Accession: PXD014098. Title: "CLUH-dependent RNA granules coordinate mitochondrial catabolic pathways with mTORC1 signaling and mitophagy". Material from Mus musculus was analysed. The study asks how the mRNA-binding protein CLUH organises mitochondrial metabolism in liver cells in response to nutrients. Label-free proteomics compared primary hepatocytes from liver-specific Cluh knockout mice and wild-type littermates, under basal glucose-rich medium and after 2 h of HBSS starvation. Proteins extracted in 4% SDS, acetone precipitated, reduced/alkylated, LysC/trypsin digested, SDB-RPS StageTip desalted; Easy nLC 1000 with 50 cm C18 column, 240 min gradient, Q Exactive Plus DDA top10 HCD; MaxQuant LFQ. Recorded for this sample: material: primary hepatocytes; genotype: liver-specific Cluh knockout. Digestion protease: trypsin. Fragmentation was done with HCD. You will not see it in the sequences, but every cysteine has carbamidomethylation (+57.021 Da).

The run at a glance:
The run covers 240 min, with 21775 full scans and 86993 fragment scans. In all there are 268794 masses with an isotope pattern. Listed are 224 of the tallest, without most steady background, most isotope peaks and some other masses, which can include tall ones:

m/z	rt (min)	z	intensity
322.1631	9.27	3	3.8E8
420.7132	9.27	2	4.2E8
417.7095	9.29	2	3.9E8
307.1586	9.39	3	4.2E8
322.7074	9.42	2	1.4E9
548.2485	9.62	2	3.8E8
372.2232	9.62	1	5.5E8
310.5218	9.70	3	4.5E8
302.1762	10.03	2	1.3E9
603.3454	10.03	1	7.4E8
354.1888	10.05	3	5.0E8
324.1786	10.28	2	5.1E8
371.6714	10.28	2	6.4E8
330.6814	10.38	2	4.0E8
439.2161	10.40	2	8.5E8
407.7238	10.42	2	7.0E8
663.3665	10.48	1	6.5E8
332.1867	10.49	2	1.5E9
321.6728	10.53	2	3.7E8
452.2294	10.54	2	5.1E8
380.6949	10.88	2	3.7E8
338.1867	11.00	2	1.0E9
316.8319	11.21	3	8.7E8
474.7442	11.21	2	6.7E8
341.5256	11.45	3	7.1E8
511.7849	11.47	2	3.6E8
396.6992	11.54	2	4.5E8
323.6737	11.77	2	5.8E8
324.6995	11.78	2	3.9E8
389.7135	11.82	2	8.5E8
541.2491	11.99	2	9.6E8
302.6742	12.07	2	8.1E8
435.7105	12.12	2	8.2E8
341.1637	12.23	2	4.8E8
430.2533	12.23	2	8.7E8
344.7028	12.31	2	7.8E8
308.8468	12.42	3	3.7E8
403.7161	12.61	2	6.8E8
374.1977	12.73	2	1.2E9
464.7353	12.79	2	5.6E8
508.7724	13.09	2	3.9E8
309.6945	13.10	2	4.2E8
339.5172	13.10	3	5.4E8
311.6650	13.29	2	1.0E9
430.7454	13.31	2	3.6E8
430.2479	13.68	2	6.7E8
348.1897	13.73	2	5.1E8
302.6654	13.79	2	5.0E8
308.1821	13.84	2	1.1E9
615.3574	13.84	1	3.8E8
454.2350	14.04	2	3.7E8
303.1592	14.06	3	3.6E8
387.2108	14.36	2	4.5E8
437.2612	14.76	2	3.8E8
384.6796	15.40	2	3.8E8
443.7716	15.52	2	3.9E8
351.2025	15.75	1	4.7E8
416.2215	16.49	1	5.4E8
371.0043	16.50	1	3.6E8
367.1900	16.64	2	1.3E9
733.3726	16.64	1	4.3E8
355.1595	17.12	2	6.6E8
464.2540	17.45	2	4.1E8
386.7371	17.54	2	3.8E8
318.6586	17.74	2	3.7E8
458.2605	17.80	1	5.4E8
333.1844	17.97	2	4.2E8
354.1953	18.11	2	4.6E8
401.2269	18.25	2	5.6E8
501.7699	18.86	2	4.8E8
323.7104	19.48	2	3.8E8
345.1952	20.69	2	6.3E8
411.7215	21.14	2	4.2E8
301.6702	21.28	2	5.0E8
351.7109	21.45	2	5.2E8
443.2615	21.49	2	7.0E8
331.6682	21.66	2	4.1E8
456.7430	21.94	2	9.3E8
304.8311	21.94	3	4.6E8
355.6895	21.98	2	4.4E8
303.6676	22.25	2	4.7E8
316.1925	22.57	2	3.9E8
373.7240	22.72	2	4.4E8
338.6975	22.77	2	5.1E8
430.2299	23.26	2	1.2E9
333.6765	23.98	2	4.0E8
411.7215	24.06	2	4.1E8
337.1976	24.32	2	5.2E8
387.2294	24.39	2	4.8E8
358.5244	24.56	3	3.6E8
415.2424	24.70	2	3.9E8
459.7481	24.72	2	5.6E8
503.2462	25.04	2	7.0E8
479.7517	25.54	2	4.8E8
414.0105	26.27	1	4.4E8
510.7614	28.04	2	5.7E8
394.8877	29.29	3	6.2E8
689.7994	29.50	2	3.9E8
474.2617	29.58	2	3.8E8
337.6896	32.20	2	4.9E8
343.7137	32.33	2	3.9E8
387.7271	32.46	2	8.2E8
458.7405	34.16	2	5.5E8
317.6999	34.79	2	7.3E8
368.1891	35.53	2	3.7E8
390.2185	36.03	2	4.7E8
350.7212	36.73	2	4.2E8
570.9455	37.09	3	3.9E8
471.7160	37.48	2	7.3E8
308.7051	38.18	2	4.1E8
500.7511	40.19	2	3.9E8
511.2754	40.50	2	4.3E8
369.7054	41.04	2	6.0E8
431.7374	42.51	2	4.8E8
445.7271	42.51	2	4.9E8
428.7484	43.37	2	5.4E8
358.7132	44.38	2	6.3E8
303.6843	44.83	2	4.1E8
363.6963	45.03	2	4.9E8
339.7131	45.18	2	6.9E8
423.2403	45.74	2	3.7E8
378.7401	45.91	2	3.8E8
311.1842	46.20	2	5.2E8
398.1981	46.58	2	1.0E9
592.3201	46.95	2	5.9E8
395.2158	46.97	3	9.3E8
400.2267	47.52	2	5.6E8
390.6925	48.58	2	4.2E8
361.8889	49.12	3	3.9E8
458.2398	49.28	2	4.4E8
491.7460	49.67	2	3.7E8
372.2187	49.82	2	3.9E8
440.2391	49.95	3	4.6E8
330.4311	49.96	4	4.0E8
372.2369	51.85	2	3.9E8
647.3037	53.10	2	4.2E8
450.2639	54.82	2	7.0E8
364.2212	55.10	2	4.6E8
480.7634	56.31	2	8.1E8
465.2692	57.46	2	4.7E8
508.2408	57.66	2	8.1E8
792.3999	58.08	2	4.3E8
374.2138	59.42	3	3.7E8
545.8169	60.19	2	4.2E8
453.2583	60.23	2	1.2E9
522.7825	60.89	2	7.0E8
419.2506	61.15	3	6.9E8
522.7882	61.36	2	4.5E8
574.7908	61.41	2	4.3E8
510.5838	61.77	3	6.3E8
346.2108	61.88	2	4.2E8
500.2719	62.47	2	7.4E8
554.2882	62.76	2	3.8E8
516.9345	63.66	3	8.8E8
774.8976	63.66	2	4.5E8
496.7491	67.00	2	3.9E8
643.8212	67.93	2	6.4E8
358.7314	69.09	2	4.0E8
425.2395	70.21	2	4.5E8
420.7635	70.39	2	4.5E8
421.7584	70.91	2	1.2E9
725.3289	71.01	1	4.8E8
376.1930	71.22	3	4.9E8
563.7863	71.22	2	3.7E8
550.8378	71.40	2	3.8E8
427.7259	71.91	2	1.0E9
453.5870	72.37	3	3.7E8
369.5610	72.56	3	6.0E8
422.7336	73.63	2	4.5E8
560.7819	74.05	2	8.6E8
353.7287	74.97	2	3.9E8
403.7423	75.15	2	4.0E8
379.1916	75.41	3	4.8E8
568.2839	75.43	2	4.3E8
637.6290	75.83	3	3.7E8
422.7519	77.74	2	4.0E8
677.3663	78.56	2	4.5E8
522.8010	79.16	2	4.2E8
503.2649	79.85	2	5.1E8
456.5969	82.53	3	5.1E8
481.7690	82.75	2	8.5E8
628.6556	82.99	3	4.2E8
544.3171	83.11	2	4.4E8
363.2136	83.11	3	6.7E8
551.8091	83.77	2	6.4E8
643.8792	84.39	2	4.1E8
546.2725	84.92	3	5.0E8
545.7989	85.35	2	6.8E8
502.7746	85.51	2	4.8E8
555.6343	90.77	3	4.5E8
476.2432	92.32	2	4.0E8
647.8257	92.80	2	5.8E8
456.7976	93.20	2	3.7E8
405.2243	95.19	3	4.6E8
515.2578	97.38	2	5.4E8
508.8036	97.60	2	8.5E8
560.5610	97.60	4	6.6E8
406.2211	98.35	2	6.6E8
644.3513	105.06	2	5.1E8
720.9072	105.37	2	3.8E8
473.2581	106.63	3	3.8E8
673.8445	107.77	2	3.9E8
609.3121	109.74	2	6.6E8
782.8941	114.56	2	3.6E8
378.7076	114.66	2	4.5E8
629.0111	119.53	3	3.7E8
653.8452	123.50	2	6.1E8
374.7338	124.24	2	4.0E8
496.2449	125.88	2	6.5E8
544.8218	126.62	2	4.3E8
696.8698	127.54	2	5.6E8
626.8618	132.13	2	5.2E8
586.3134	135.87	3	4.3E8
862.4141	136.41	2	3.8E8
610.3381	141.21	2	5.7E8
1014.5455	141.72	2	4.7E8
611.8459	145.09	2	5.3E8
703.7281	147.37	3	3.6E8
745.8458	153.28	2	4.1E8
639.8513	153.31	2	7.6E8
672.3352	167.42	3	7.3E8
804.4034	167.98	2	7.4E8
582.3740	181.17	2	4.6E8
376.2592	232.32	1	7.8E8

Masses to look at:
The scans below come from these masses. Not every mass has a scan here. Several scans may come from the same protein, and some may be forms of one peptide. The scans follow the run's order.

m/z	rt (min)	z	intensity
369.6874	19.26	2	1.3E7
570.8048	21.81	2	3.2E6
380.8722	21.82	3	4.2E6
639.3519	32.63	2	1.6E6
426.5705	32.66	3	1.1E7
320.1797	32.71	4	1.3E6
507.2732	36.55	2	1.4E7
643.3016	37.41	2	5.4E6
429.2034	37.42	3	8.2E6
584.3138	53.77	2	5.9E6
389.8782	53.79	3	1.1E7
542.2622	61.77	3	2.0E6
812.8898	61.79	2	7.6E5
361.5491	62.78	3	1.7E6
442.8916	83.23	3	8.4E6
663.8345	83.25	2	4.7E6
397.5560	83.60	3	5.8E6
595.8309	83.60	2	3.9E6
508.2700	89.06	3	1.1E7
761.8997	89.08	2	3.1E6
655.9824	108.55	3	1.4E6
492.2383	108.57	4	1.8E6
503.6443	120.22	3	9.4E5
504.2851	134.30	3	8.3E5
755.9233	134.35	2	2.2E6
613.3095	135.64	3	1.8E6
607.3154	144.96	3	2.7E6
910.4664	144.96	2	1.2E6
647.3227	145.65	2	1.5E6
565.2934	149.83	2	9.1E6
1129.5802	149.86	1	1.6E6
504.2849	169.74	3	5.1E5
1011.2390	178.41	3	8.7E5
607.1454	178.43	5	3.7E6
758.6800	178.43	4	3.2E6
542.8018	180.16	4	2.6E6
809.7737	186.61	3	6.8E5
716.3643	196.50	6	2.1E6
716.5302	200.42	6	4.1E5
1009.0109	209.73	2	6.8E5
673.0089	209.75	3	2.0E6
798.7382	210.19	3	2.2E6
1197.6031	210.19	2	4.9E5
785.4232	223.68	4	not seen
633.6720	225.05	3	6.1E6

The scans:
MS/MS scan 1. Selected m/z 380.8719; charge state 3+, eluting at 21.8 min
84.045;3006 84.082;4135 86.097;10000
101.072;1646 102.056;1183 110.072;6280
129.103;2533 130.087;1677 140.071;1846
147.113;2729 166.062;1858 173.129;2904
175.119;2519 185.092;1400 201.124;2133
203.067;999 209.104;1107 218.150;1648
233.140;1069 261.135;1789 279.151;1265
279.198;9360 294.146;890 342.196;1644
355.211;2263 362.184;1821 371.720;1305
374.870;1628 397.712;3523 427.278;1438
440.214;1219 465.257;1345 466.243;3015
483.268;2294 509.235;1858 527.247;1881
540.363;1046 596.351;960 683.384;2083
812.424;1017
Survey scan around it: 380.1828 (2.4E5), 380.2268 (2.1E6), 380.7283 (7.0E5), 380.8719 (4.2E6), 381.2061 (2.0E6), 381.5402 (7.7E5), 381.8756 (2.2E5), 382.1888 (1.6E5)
Fragment matches:
147.113	y(1)
218.150	y(2)
355.211	y(3)
483.268	y(4)
596.351	y(5)
683.384	y(6)
342.196	y(6)++
812.424	y(7)
129.103	y(1)-H2O
130.087	y(1)-NH3
201.124	y(2)-NH3
465.257	y(4)-H2O
466.243	y(4)-NH3
397.712	y(7)-H2O++
440.214	b(4)-H2O
527.247	b(5)-H2O
101.072	a(1)
374.870	precursor-H2O+++
209.104	internal HA
84.045	imm E-H2O
84.082	imm K-NH3
86.097	imm L/I
102.056	imm E
110.072	imm H
Peptide candidates:
  QTVESIQHAK | almost certain

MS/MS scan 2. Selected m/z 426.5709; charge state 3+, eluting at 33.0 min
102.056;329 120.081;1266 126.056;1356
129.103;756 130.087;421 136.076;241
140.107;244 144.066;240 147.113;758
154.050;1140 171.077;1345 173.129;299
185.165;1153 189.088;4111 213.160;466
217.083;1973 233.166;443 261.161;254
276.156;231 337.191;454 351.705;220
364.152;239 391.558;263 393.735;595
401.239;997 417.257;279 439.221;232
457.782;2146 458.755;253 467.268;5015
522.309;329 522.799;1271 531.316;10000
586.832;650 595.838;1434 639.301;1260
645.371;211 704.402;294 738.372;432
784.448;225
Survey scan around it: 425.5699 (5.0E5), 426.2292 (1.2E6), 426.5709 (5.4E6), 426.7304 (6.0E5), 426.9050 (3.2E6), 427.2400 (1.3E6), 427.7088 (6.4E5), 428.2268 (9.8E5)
Fragment matches:
147.113	y(1)
417.257	y(3)
351.705	y(5)++
401.239	y(6)++
457.782	y(7)++
531.316	y(8)++
595.838	y(9)++
217.083	b(2)
364.152	b(3)
129.103	y(1)-H2O
130.087	y(1)-NH3
784.448	y(6)-NH3
522.309	y(8)-H2O++
522.799	y(8)-NH3++
586.832	y(9)-H2O++
189.088	a(2)
185.165	internal LV-CO
213.160	internal LV
233.166	internal FL-CO
261.161	internal FL
102.056	imm E
120.081	imm F
Peptide candidates:
  SEFLVRENRK | almost certain

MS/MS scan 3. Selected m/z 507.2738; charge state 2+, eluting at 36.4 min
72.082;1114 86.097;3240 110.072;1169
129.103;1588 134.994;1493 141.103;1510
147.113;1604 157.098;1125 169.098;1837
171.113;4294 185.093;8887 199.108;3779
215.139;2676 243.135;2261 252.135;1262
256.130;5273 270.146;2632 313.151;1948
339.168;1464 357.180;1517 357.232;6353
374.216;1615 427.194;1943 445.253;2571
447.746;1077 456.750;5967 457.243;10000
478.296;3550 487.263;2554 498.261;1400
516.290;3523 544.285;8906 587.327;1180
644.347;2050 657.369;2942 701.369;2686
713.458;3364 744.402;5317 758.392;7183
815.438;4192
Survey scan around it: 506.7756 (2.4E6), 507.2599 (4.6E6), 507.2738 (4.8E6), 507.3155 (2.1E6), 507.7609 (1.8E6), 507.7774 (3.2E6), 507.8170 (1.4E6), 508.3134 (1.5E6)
Fragment matches:
487.263	y(4)
544.285	y(5)
657.369	y(6)
744.402	y(7)
815.438	y(8)
456.750	y(9)++
199.108	b(2)
270.146	b(3)
357.180	b(4)
447.746	y(9)-H2O++
252.135	b(3)-H2O
339.168	b(4)-H2O
171.113	a(2)
256.130	internal PAS
313.151	internal PNT
86.097	imm L/I
Peptide candidates:
  TPASLGPNTR | almost certain

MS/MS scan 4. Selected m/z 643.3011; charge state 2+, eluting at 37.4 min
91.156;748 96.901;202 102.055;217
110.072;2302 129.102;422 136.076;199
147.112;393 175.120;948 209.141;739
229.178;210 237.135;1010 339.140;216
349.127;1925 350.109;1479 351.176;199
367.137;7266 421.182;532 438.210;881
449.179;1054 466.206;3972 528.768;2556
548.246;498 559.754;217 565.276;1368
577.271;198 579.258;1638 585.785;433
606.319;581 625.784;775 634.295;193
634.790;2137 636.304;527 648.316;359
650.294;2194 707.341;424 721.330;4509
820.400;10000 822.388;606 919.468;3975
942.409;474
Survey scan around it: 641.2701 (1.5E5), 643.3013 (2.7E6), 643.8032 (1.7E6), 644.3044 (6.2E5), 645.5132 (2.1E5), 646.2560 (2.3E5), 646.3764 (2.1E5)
Fragment matches:
175.120	y(1)
579.258	y(5)
650.294	y(6)
721.330	y(7)
820.400	y(8)
919.468	y(9)
528.768	y(10)++
585.785	y(11)++
367.137	b(3)
466.206	b(4)
565.276	b(5)
707.341	b(7)
577.271	y(11)-NH3++
349.127	b(3)-H2O
350.109	b(3)-NH3
449.179	b(4)-NH3
548.246	b(5)-NH3
339.140	a(3)
438.210	a(4)
634.295	precursor-H2O++
634.790	precursor-NH3++
209.141	internal HV-CO
237.135	internal HV
351.176	internal NHV
102.055	imm E
110.072	imm H
Peptide candidates:
  DNHVVAAGSMER | almost certain

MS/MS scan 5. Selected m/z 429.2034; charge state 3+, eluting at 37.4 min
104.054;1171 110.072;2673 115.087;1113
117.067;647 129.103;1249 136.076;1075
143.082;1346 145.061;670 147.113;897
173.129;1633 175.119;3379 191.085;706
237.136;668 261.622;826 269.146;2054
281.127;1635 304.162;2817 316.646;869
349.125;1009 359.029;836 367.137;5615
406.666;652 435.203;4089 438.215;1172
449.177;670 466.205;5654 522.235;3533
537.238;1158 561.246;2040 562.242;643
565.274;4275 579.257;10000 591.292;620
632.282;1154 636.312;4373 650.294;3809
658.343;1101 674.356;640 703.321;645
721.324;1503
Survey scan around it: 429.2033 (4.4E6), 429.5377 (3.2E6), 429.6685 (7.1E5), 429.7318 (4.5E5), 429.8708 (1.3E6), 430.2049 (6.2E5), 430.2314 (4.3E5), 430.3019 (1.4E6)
The same neutral mass as scan 4, at another charge and at about the same time. The peaks in common include scan 4's b(3), b(4), b(5), y(1), y(5), y(6) and y(7).
Fragment matches:
175.119	y(1)
304.162	y(2)
435.203	y(3)
522.235	y(4)
261.622	y(4)++
579.257	y(5)
650.294	y(6)
721.324	y(7)
367.137	b(3)
466.205	b(4)
565.274	b(5)
636.312	b(6)
561.246	y(5)-H2O
281.127	y(5)-H2O++
632.282	y(6)-H2O
316.646	y(6)-H2O++
703.321	y(7)-H2O
349.125	b(3)-H2O
449.177	b(4)-NH3
115.087	internal AA-CO
117.067	internal GS-CO
143.082	internal AA
145.061	internal GS
237.136	internal HV
104.054	imm M
110.072	imm H
Peptide candidates:
  DNHVVAAGSMER | almost certain

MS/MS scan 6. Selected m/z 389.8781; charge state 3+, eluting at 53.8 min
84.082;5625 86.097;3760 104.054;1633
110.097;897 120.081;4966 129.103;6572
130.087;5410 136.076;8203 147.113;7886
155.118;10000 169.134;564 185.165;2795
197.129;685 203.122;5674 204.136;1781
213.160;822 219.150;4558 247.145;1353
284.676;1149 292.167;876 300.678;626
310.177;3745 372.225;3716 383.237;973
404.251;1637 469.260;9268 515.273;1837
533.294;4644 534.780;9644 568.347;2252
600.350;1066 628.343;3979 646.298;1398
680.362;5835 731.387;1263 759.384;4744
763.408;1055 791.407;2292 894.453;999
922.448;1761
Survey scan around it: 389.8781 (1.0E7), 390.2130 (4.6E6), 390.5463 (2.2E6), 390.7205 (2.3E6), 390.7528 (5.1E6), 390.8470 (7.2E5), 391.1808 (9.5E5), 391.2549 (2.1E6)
Fragment matches:
147.113	y(1)
310.177	y(2)
383.237	y(6)++
469.260	y(8)++
534.780	y(9)++
646.298	b(6)
129.103	y(1)-H2O
130.087	y(1)-NH3
292.167	y(2)-H2O
203.122	a(2)
185.165	internal VL-CO
213.160	internal VL
84.082	imm K-NH3
86.097	imm L/I
104.054	imm M
136.076	imm Y
Peptide candidates:
  VMGDRSVLYK | almost certain

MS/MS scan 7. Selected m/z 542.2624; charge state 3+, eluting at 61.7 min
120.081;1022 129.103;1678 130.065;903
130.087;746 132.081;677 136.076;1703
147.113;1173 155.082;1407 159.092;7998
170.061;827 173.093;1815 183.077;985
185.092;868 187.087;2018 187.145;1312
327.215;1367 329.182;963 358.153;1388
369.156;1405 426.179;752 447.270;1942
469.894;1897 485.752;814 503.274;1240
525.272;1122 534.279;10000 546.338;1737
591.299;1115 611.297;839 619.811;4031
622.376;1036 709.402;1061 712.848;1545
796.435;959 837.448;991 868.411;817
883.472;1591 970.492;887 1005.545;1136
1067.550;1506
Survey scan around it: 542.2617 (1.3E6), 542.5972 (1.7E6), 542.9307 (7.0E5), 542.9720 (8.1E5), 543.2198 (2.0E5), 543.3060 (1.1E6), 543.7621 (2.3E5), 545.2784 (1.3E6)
Fragment matches:
147.113	y(1)
447.270	y(4)
546.338	y(5)
709.402	y(6)
796.435	y(7)
883.472	y(8)
970.492	y(9)
485.752	y(9)++
1067.550	y(10)
534.279	y(10)++
591.299	y(11)++
619.811	y(12)++
712.848	y(13)++
129.103	y(1)-H2O
130.087	y(1)-NH3
525.272	y(10)-H2O++
611.297	y(12)-NH3++
183.077	b(2)-H2O
369.156	b(3)-H2O
426.179	b(4)-H2O
173.093	a(2)
185.092	internal PS
358.153	internal WGN
136.076	imm Y
159.092	imm W
Peptide candidates:
  EAWGNPSSSYVSGRK | almost certain

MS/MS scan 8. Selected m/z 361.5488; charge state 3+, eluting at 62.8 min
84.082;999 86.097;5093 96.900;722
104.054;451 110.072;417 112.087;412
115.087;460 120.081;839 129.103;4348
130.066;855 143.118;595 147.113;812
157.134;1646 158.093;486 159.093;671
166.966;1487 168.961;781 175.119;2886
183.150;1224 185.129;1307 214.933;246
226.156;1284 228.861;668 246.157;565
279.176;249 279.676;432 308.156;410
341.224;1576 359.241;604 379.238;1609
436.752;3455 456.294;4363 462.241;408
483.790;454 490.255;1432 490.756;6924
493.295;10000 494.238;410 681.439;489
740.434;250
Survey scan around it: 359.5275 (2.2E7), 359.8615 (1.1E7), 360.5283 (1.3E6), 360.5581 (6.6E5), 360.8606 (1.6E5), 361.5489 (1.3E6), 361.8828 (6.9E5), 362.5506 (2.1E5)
Fragment matches:
175.119	y(1)
246.157	y(2)
359.241	y(3)
379.238	y(6)++
436.752	y(7)++
493.295	y(8)++
158.093	y(1)-NH3
183.150	a(2)
157.134	internal IA-CO
185.129	internal IA
86.097	imm L/I
112.087	imm R-NH3
Peptide candidates:
  PLDRELIAR | almost certain

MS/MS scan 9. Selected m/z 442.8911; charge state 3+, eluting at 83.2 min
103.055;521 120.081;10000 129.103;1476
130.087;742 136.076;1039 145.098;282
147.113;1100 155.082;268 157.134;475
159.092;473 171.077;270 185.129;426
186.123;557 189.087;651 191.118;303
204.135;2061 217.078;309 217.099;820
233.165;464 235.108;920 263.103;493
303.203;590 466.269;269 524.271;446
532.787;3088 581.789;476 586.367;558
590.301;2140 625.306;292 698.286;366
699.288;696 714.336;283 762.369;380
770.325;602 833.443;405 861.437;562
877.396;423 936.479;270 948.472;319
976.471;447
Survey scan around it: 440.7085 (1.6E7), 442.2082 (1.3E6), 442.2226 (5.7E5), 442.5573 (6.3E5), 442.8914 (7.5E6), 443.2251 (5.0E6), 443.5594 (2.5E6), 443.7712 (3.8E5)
Fragment matches:
147.113	y(1)
204.135	y(2)
303.203	y(3)
466.269	y(4)
532.787	y(8)++
590.301	y(9)++
263.103	b(2)
129.103	y(1)-H2O
130.087	y(1)-NH3
186.123	y(2)-H2O
524.271	y(8)-NH3++
581.789	y(9)-NH3++
235.108	a(2)
120.081	imm F
136.076	imm Y
159.092	imm W
Peptide candidates:
  FDWRQQYVGK | almost certain

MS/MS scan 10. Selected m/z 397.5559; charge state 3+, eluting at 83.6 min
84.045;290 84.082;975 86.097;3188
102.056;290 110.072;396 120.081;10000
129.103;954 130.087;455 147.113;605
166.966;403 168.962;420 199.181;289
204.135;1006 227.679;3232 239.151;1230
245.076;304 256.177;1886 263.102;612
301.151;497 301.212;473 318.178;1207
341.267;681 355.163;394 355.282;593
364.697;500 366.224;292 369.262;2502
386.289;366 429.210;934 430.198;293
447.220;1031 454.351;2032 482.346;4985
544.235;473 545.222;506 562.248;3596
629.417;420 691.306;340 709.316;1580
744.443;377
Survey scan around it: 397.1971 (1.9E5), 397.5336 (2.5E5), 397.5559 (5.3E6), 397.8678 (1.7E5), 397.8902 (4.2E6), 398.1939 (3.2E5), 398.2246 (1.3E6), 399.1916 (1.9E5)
Fragment matches:
147.113	y(1)
204.135	y(2)
318.178	y(3)
447.220	y(4)
562.248	y(5)
709.316	y(6)
355.163	y(6)++
256.177	b(2)
369.262	b(3)
482.346	b(4)
629.417	b(5)
744.443	b(6)
129.103	y(1)-H2O
130.087	y(1)-NH3
301.151	y(3)-NH3
429.210	y(4)-H2O
430.198	y(4)-NH3
544.235	y(5)-H2O
545.222	y(5)-NH3
691.306	y(6)-H2O
239.151	b(2)-NH3
341.267	a(3)
454.351	a(4)
245.076	internal DE
263.102	internal FD
84.045	imm E-H2O
84.082	imm K-NH3
86.097	imm L/I
102.056	imm E
120.081	imm F
Peptide candidates:
  VRLIFDENGK | almost certain

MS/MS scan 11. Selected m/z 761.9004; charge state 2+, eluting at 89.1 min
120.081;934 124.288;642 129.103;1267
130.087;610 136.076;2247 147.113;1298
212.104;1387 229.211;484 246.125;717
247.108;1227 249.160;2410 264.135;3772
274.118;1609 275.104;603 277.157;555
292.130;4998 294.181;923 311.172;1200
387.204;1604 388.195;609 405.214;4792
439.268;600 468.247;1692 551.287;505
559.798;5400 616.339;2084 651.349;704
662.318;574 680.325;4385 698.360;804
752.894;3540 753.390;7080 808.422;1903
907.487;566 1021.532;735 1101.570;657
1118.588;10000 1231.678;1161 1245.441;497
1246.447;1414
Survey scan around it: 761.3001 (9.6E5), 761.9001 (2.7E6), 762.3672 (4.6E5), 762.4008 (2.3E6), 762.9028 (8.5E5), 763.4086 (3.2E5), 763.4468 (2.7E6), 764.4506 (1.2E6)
Fragment matches:
147.113	y(1)
294.181	y(2)
468.247	y(4)
680.325	y(6)
808.422	y(7)
907.487	y(8)
1021.532	y(9)
1118.588	y(10)
559.798	y(10)++
1231.678	y(11)
616.339	y(11)++
292.130	b(2)
405.214	b(3)
129.103	y(1)-H2O
130.087	y(1)-NH3
277.157	y(2)-NH3
662.318	y(6)-H2O
1101.570	y(10)-NH3
551.287	y(10)-NH3++
274.118	b(2)-H2O
275.104	b(2)-NH3
387.204	b(3)-H2O
264.135	a(2)
752.894	precursor-H2O++
753.390	precursor-NH3++
212.104	internal PN
311.172	internal PNV
439.268	internal PNVK
651.349	internal PNVKPD
120.081	imm F
136.076	imm Y
Peptide candidates:
  QYLPNVKPDSSFK | almost certain

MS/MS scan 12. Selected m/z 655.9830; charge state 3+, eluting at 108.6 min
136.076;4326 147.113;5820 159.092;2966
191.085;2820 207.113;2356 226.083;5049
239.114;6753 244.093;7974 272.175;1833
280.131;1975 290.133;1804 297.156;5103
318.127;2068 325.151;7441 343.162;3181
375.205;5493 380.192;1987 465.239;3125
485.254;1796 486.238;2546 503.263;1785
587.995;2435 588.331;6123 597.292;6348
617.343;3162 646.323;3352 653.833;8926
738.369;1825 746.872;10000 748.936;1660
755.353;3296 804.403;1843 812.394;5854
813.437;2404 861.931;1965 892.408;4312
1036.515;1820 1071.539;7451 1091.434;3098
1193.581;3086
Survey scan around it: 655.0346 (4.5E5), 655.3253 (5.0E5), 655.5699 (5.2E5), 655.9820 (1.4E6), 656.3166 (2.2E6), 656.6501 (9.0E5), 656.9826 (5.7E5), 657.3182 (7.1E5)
Fragment matches:
147.113	y(1)
375.205	y(3)
503.263	y(4)
755.353	y(6)
892.408	y(7)
1193.581	y(10)
597.292	y(10)++
653.833	y(11)++
746.872	y(12)++
812.394	y(13)++
861.931	y(14)++
244.093	b(2)
343.162	b(3)
485.254	y(4)-H2O
486.238	y(4)-NH3
738.369	y(12)-NH3++
226.083	b(2)-H2O
325.151	b(3)-H2O
290.133	internal MW-CO
318.127	internal MW
159.092	imm W
Peptide candidates:
  ENVMWLSTIHHDQPMK | almost certain

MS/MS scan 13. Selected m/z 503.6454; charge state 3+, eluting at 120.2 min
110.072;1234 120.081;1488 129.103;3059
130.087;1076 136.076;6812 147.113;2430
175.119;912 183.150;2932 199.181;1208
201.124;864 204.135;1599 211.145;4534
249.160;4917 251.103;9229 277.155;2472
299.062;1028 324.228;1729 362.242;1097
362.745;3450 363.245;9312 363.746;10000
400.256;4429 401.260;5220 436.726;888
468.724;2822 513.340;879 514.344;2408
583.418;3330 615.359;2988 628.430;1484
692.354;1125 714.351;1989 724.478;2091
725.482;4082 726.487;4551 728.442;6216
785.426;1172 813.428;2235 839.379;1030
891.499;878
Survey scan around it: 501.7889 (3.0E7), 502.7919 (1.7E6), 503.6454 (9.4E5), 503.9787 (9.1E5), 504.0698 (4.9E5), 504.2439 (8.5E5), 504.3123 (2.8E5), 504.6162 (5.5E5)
Fragment matches:
147.113	y(1)
583.418	y(5)
714.351	b(6)
813.428	b(7)
129.103	y(1)-H2O
130.087	y(1)-NH3
201.124	a(2)
785.426	a(7)
Peptide candidates:
  VERQSNVLPIIIK | highly likely

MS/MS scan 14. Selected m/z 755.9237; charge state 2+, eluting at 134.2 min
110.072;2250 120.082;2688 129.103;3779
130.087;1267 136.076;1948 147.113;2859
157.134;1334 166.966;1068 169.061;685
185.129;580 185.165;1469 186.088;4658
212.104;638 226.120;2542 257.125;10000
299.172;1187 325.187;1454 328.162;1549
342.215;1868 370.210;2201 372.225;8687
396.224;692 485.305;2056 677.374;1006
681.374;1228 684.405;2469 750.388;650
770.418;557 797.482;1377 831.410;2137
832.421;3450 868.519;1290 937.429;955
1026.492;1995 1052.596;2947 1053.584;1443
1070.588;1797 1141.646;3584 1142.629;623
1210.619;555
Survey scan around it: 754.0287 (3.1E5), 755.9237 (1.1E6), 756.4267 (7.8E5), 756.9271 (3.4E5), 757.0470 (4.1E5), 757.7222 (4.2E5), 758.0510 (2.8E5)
Fragment matches:
147.113	y(1)
372.225	y(3)
485.305	y(4)
684.405	y(6)
797.482	y(7)
868.519	y(8)
1141.646	y(10)
186.088	b(2)
257.125	b(3)
370.210	b(4)
129.103	y(1)-H2O
130.087	y(1)-NH3
169.061	b(2)-NH3
342.215	a(4)
157.134	internal AI-CO
185.129	internal AI
226.120	internal PQ
299.172	internal NAI
Peptide candidates:
  ANAISWALAQIPQK | almost certain

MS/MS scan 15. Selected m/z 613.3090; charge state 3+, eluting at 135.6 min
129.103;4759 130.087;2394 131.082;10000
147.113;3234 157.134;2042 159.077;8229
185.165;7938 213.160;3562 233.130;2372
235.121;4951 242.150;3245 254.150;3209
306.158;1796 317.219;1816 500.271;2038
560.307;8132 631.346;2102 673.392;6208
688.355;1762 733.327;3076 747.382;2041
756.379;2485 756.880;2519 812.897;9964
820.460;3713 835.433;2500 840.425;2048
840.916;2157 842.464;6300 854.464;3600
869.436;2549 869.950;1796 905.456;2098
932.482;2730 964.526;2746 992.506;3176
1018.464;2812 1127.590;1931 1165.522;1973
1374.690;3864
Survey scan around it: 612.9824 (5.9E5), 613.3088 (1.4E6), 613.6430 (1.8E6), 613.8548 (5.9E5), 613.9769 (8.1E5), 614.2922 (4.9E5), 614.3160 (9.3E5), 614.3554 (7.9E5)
Fragment matches:
147.113	y(1)
317.219	y(3)
560.307	y(5)
673.392	y(6)
820.460	y(7)
992.506	y(9)
1374.690	y(13)
756.379	y(14)++
840.425	y(16)++
159.077	b(2)
733.327	b(8)
1018.464	b(11)
1165.522	b(12)
129.103	y(1)-H2O
130.087	y(1)-NH3
747.382	y(14)-H2O++
131.082	a(2)
235.121	internal PH
306.158	internal APH
756.880	y(14)++ iso1
Peptide candidates:
  SAAPHPGDIGDFINEGLK | almost certain

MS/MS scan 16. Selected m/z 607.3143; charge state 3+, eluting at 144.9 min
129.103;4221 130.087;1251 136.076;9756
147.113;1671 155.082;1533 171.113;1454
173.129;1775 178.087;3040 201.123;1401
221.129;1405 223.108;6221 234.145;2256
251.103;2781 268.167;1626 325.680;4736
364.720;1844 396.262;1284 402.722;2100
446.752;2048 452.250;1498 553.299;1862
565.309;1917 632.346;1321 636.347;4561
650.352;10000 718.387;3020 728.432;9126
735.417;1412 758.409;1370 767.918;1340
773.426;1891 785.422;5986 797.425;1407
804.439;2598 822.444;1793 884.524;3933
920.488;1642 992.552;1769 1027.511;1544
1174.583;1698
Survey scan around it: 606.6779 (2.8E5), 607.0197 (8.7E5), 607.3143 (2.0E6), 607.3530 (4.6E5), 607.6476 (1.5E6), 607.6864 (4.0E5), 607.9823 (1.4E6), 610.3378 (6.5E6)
Fragment matches:
147.113	y(1)
234.145	y(2)
452.250	y(4)
553.299	y(5)
650.352	y(6)
325.680	y(6)++
797.425	y(7)
1027.511	y(9)
1174.583	y(10)
785.422	y(14)++
251.103	b(2)
129.103	y(1)-H2O
130.087	y(1)-NH3
632.346	y(6)-H2O
223.108	a(2)
155.082	internal PG
171.113	internal GL
268.167	internal PGL
396.262	internal PGLK
136.076	imm Y
Peptide candidates:
  YSPGLKFETFPTAFSK | almost certain

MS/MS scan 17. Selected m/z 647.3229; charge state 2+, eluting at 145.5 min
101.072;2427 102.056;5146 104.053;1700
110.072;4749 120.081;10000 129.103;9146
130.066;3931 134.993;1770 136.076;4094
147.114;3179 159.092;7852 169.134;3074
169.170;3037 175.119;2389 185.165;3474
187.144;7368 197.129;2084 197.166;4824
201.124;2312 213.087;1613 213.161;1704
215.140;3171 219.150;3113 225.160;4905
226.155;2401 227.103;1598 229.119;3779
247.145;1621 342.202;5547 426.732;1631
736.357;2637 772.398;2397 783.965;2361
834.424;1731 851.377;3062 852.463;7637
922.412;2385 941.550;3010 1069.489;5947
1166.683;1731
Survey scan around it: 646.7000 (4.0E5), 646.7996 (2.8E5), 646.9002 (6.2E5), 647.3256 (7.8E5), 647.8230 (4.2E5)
Fragment matches: nothing assigned
Peptide candidates: none found

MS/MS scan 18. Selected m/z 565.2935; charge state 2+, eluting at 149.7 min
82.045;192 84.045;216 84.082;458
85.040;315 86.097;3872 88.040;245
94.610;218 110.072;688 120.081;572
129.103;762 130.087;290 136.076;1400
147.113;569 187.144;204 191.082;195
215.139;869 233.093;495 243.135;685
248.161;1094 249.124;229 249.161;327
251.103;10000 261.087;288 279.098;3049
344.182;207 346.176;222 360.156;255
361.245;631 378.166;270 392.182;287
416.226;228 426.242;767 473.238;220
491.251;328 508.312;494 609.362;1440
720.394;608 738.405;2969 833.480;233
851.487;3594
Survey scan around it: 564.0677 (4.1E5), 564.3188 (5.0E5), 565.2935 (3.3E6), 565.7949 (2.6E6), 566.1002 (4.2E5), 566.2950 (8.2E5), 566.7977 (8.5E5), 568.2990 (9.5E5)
Fragment matches:
147.113	y(1)
248.161	y(2)
361.245	y(3)
508.312	y(4)
609.362	y(5)
738.405	y(6)
851.487	y(7)
279.098	b(2)
392.182	b(3)
129.103	y(1)-H2O
130.087	y(1)-NH3
720.394	y(6)-H2O
833.480	y(7)-H2O
261.087	b(2)-H2O
88.040	a(1)
251.103	a(2)
187.144	internal LT-CO
215.139	internal LT
243.135	internal LE
249.124	internal TF
344.182	internal LET
360.156	internal ETF-H2O
378.166	internal ETF
491.251	internal LETF
84.045	imm E-H2O
84.082	imm K-NH3
86.097	imm L/I
120.081	imm F
136.076	imm Y
Peptide candidates:
  DYLETFLTK | almost certain

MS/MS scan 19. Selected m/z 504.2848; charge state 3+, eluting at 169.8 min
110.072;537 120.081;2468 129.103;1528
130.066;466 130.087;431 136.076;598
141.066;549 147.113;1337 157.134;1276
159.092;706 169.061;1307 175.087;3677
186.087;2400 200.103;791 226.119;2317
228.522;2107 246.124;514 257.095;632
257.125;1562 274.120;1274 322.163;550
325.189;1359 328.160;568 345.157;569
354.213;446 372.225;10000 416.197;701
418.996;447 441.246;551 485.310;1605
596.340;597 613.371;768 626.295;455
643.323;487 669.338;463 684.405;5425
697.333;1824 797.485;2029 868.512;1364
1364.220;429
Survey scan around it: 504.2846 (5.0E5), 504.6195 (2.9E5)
The same neutral mass as scan 14, in a different charge state, but 36 min later. Recurring here: scan 14's b(2), b(3), y(1), y(3), y(4), y(6) and y(7).
Fragment matches:
147.113	y(1)
372.225	y(3)
485.310	y(4)
613.371	y(5)
684.405	y(6)
797.485	y(7)
186.087	b(2)
257.125	b(3)
643.323	b(6)
129.103	y(1)-H2O
130.087	y(1)-NH3
354.213	y(3)-H2O
596.340	y(5)-NH3
169.061	b(2)-NH3
626.295	b(6)-NH3
697.333	b(7)-NH3
200.103	internal AQ
226.119	internal PQ
246.124	internal SW-CO
274.120	internal SW
345.157	internal SWA
159.092	imm W
Peptide candidates:
  ANAISWALAQIPQK | almost certain

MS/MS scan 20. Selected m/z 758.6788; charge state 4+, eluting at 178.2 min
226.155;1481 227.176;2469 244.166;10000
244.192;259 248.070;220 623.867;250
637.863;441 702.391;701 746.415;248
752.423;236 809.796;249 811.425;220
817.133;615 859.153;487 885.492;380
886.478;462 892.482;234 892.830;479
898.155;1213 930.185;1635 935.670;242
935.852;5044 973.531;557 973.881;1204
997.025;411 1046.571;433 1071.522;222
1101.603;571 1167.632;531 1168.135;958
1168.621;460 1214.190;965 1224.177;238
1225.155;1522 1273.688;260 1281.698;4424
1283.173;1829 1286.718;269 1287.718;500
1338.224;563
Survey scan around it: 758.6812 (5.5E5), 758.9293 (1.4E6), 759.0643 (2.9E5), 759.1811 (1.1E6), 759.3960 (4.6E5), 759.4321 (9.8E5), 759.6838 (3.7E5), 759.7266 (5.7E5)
Fragment matches:
244.166	y(2)
1168.135	y(21)++
898.155	y(24)+++
935.852	y(25)+++
973.531	y(26)+++
227.176	b(2)
637.863	b(11)++
702.391	b(12)++
1214.190	b(22)++
809.796	b(22)+++
1287.718	b(23)++
930.185	b(25)+++
226.155	y(2)-H2O
1338.224	y(24)-NH3++
Peptide candidates:
  IILDELVQRGHEVTVLRPSASIFVDPK | highly likely

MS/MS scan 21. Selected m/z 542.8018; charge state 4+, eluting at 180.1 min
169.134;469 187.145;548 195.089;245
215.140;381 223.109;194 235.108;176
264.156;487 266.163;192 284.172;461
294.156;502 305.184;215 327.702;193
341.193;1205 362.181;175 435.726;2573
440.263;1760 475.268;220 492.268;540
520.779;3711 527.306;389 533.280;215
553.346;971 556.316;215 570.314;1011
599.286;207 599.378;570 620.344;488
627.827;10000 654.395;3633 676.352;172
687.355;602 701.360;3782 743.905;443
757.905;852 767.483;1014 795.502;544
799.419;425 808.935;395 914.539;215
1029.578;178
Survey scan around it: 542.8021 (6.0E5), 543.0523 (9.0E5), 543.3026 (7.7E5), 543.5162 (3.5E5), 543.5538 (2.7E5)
Fragment matches:
284.172	y(2)
341.193	y(3)
440.263	y(4)
553.346	y(5)
654.395	y(6)
327.702	y(6)++
767.483	y(7)
914.539	y(8)
1029.578	y(9)
527.306	b(4)
264.156	b(4)++
435.726	b(7)++
492.268	b(8)++
520.779	b(9)++
570.314	b(10)++
627.827	b(11)++
701.360	b(12)++
757.905	b(13)++
266.163	y(2)-H2O
556.316	y(10)-NH3++
799.419	b(14)-H2O++
187.145	internal LT-CO
195.089	internal GH
215.140	internal LT
294.156	internal VGH
Peptide candidates:
  RRVDVEDLGVDFLTIVGHK | almost certain

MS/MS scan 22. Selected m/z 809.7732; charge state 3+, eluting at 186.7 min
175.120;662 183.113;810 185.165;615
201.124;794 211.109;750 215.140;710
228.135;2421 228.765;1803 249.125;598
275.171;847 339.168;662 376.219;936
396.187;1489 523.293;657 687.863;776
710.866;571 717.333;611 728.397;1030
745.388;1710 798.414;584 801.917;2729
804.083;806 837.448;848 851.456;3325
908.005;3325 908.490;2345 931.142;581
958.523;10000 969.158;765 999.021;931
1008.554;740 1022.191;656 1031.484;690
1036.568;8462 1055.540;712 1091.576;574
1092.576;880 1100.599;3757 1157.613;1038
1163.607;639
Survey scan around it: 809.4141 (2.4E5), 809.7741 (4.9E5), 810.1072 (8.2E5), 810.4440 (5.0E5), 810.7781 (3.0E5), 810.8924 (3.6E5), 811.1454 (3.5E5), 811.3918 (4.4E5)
Fragment matches:
275.171	y(3)
376.219	y(4)
523.293	y(5)
837.448	y(9)
1055.540	y(11)
687.863	y(13)++
745.388	y(14)++
801.917	y(15)++
851.456	y(16)++
908.005	y(17)++
958.523	y(18)++
1036.568	y(20)++
1100.599	y(21)++
1157.613	y(22)++
228.135	b(2)
201.124	y(2)-NH3
1091.576	y(21)-H2O++
211.109	b(2)-NH3
339.168	b(3)-NH3
396.187	b(4)-NH3
908.490	b(17)-H2O++
804.083	precursor-NH3+++
215.140	internal TL
249.125	internal FT
Peptide candidates:
  LNQGVTLVLDRYAFSGVAFTGAK | almost certain

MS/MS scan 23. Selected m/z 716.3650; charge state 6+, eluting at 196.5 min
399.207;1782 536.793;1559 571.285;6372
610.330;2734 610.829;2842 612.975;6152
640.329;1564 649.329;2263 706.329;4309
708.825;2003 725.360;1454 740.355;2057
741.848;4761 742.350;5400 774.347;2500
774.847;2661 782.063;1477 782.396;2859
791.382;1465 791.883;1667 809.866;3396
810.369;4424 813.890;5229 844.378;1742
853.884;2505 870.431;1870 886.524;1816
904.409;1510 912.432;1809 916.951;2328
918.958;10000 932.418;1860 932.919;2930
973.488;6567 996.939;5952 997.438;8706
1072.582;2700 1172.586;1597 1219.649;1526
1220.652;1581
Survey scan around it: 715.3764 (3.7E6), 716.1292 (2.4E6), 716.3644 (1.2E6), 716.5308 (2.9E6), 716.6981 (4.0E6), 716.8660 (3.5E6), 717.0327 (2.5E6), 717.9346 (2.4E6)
Fragment matches:
740.355	y(13)++
813.890	y(14)++
870.431	y(15)++
918.958	y(16)++
612.975	y(16)+++
912.432	b(10)
916.951	b(18)++
973.488	b(19)++
649.329	b(19)+++
725.360	b(21)+++
1172.586	b(23)++
782.063	b(23)+++
399.207	internal GIPM
782.396	b(23)+++ iso1
Peptide candidates:
  AFVTHGGANGLYEAIHHGIPMIGIPLFSEQHDNIAHMVAK | about even

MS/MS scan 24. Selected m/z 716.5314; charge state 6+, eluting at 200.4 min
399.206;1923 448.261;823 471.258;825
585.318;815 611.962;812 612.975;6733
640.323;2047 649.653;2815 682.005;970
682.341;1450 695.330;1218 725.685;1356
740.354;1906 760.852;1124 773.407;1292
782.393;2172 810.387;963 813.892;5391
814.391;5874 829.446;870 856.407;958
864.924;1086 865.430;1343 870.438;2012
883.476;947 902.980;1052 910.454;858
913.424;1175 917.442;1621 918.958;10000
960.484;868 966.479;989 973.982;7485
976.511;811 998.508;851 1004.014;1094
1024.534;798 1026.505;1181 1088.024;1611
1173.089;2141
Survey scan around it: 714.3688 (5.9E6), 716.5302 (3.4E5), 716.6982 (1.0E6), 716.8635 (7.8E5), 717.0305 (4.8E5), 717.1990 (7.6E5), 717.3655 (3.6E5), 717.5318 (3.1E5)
Fragment matches:
448.261	y(4)
585.318	y(5)
883.476	y(8)
998.508	y(9)
740.354	y(13)++
813.892	y(14)++
870.438	y(15)++
918.958	y(16)++
612.975	y(16)+++
1004.014	y(18)++
856.407	b(9)
913.424	b(10)
1026.505	b(11)
695.330	b(14)++
917.442	b(18)++
611.962	b(18)+++
973.982	b(19)++
649.653	b(19)+++
682.005	b(20)+++
1088.024	b(21)++
725.685	b(21)+++
1173.089	b(23)++
782.393	b(23)+++
910.454	y(16)-NH3++
966.479	y(17)-H2O++
399.206	internal GIPM
682.341	b(20)+++ iso1
814.391	y(14)++ iso1
Peptide candidates:
  AFVTHGGAN[+0.9840]GLYEAIHHGIPMIGIPLFSEQHDNIAHMVAK | more likely than not

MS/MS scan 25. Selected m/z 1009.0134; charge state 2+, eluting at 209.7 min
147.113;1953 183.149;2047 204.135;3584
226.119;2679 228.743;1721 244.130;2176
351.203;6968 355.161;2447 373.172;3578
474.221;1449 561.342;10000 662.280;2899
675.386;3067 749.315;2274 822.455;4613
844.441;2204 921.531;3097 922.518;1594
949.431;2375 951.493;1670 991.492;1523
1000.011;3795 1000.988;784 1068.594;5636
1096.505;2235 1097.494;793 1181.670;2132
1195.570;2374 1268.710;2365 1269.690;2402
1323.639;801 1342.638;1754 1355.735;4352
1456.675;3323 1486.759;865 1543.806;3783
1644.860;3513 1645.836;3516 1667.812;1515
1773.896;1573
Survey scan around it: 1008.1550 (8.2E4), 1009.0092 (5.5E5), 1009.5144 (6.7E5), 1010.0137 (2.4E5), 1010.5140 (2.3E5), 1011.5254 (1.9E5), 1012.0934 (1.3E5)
Fragment matches:
147.113	y(1)
204.135	y(2)
351.203	y(3)
561.342	y(5)
675.386	y(6)
822.455	y(7)
921.531	y(8)
1068.594	y(9)
1181.670	y(10)
1268.710	y(11)
1355.735	y(12)
1543.806	y(14)
1644.860	y(15)
1773.896	y(16)
951.493	y(17)++
244.130	b(2)
373.172	b(3)
474.221	b(4)
662.280	b(6)
749.315	b(7)
949.431	b(9)
1096.505	b(10)
1195.570	b(11)
1342.638	b(12)
1456.675	b(13)
226.119	b(2)-H2O
355.161	b(3)-H2O
1000.011	precursor-H2O++
Peptide candidates:
  DKETGMSSLFVFNPIFGK | almost certain

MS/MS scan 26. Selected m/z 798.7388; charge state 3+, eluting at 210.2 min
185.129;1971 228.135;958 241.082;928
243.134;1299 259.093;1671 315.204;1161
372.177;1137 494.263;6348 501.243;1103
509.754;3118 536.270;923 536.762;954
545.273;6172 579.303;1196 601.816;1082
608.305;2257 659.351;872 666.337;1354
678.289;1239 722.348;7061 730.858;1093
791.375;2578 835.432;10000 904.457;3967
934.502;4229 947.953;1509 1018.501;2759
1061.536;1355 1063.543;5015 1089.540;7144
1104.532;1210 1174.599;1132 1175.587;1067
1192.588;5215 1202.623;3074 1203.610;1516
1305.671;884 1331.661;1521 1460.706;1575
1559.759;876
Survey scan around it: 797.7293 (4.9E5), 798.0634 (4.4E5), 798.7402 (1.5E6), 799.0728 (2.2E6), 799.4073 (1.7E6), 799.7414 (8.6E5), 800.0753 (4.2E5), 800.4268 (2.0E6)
Fragment matches:
494.263	y(4)
608.305	y(5)
722.348	y(6)
835.432	y(7)
934.502	y(8)
1063.543	y(9)
1192.588	y(10)
1305.671	y(11)
678.289	b(6)
791.375	b(7)
904.457	b(8)
1018.501	b(9)
509.754	b(9)++
1089.540	b(10)
545.273	b(10)++
1202.623	b(11)
601.816	b(11)++
1331.661	b(12)
666.337	b(12)++
1460.706	b(13)
730.858	b(13)++
501.243	b(9)-NH3++
536.270	b(10)-H2O++
536.762	b(10)-NH3++
185.129	internal AL
228.135	internal LN
241.082	internal EE-H2O
243.134	internal LE
259.093	internal EE
372.177	internal LEE
Peptide candidates:
  TMSRSDLLNALEEVINNPSYK | almost certain

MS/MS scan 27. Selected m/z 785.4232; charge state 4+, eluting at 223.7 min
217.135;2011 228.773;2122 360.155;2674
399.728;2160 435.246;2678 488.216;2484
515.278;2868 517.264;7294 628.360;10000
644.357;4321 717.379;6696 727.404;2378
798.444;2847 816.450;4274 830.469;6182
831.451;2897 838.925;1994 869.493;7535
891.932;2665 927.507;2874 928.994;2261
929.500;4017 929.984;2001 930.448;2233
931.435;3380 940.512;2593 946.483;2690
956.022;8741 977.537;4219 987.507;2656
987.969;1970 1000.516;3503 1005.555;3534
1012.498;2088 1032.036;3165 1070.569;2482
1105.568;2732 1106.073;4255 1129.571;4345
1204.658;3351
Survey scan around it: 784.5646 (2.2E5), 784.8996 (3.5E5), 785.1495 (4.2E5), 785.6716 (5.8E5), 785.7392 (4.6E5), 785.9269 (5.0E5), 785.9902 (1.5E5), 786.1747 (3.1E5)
Fragment matches:
517.264	y(5)
717.379	y(7)
816.450	y(8)
1204.658	y(12)
927.507	y(18)++
956.022	y(19)++
1005.555	y(20)++
727.404	b(6)
798.444	b(7)
399.728	b(7)++
869.493	b(8)
435.246	b(8)++
1000.516	b(9)
1129.571	b(10)
1032.036	b(20)++
1105.568	b(21)++
987.507	b(19)-H2O++
1106.073	b(21)++ iso1
Peptide candidates:
  LRETQVAAMEVGGITQHIGAFLVSLPSGEK | highly likely

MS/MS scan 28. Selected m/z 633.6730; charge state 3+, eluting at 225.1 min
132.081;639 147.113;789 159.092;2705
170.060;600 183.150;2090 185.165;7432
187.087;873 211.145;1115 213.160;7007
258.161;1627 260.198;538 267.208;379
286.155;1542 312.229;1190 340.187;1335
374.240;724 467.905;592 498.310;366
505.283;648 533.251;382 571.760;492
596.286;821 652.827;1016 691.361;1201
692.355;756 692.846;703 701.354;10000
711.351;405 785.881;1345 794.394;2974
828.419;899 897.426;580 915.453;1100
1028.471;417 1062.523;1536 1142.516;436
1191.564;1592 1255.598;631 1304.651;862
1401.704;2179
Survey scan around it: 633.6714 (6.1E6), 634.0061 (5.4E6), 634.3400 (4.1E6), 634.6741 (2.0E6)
Fragment matches:
147.113	y(1)
260.198	y(2)
374.240	y(3)
505.283	y(4)
691.361	y(5)
828.419	y(6)
915.453	y(7)
1062.523	y(8)
1191.564	y(9)
596.286	y(9)++
1304.651	y(10)
652.827	y(10)++
1401.704	y(11)
701.354	y(11)++
794.394	y(12)++
213.160	b(2)
312.229	b(3)
498.310	b(4)
692.355	y(11)-H2O++
692.846	y(11)-NH3++
785.881	y(12)-NH3++
185.165	a(2)
183.150	internal PL-CO
211.145	internal PL
258.161	internal VW-CO
286.155	internal VW
340.187	internal PLE
711.351	internal PLEFSH
159.092	imm W
Peptide candidates:
  VLVWPLEFSHWMNLK | almost certain

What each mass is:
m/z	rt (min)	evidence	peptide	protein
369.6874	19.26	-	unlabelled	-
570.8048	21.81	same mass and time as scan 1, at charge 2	QTVESIQHAK	Mtif2
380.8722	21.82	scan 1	QTVESIQHAK	Mtif2
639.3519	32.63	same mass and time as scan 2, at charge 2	SEFLVRENRK	Pura (or a close relative)
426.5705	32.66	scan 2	SEFLVRENRK	Pura (or a close relative)
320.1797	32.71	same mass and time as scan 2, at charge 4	SEFLVRENRK	Pura (or a close relative)
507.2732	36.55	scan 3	TPASLGPNTR	Ugt2b35
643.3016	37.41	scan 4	DNHVVAAGSMER	Qprt
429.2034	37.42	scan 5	DNHVVAAGSMER	Qprt
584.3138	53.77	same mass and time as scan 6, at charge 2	VMGDRSVLYK	Emc1
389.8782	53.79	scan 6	VMGDRSVLYK	Emc1
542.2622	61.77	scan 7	EAWGNPSSSYVSGRK	Scly
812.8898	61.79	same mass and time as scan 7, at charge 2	EAWGNPSSSYVSGRK	Scly
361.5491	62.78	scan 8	PLDRELIAR	Cdh2
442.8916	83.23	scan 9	FDWRQQYVGK	Emc1
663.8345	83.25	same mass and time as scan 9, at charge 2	FDWRQQYVGK	Emc1
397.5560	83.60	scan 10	VRLIFDENGK	Mtif2
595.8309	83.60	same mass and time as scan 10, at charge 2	VRLIFDENGK	Mtif2
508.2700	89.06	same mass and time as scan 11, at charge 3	QYLPNVKPDSSFK	Emc1
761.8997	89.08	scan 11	QYLPNVKPDSSFK	Emc1
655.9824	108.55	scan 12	ENVMWLSTIHHDQPMK	Ugt2b35
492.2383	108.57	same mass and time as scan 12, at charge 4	ENVMWLSTIHHDQPMK	Ugt2b35
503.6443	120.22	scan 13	VERQSNVLPIIIK	Mtif2
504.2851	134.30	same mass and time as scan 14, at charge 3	ANAISWALAQIPQK	Ugt2b35
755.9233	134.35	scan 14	ANAISWALAQIPQK	Ugt2b35
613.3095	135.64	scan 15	SAAPHPGDIGDFINEGLK	Cdh2
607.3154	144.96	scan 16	YSPGLKFETFPTAFSK	Ugt2b35
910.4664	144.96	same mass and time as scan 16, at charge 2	YSPGLKFETFPTAFSK	Ugt2b35
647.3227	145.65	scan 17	unlabelled	-
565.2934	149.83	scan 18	DYLETFLTK	Ugt2b35
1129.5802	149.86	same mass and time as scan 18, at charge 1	DYLETFLTK	Ugt2b35
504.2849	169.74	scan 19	ANAISWALAQIPQK	Ugt2b35
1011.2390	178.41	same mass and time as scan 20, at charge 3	IILDELVQRGHEVTVLRPSASIFVDPK	Ugt2b35
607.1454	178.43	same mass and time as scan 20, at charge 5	IILDELVQRGHEVTVLRPSASIFVDPK	Ugt2b35
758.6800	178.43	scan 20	IILDELVQRGHEVTVLRPSASIFVDPK	Ugt2b35
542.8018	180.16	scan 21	RRVDVEDLGVDFLTIVGHK	Scly
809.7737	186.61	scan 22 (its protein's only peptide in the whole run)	LNQGVTLVLDRYAFSGVAFTGAK	Dtymk (rests on one peptide)
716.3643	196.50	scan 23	AFVTHGGANGLYEAIHHGIPMIGIPLFSEQHDNIAHMVAK (uncertain)	Ugt2b35, if the peptide is right
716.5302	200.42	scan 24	AFVTHGGAN[+0.9840]GLYEAIHHGIPMIGIPLFSEQHDNIAHMVAK (uncertain)	Ugt2b35, if the peptide is right
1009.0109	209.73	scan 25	DKETGMSSLFVFNPIFGK	Emc1
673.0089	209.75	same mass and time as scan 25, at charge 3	DKETGMSSLFVFNPIFGK	Emc1
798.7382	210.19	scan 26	TMSRSDLLNALEEVINNPSYK	Ugt2b35
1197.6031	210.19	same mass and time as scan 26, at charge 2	TMSRSDLLNALEEVINNPSYK	Ugt2b35
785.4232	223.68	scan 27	LRETQVAAMEVGGITQHIGAFLVSLPSGEK	Mtif2
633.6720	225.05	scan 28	VLVWPLEFSHWMNLK	Ugt2b35

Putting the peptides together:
- Scans 1, 10, 13 and 27: 4 peptides of Translation initiation factor IF-2, mitochondrial (Mtif2, Q91YJ5). These scans cover residues 200-229, 268-277, 396-405 and 509-521 of its 727 residues.
- Scans 3, 12, 14, 16, 18, 19, 20, 26 and 28: 8 peptides of UDP-glucuronosyltransferase (Ugt2b35, Q8BJL9). These scans cover residues 26-92, 321-334, 343-352 and 419-455 of its 529 residues. Scans 23 and 24 may belong here too.
- Scans 6, 9, 11 and 25: 4 peptides of ER membrane protein complex subunit 1 (Emc1, Q8C7X2). These scans cover residues 31-40, 563-575, 597-614 and 729-738 of its 997 residues.
- Scans 7 and 21: 2 peptides of Selenocysteine lyase (Scly, Q9JLI6). These scans cover residues 44-58 and 229-247 of its 432 residues.
- Scans 8 and 15: 2 peptides of Cadherin-2 (Cdh2, P15116). These scans cover residues 224-232 and 824-841 of its 906 residues.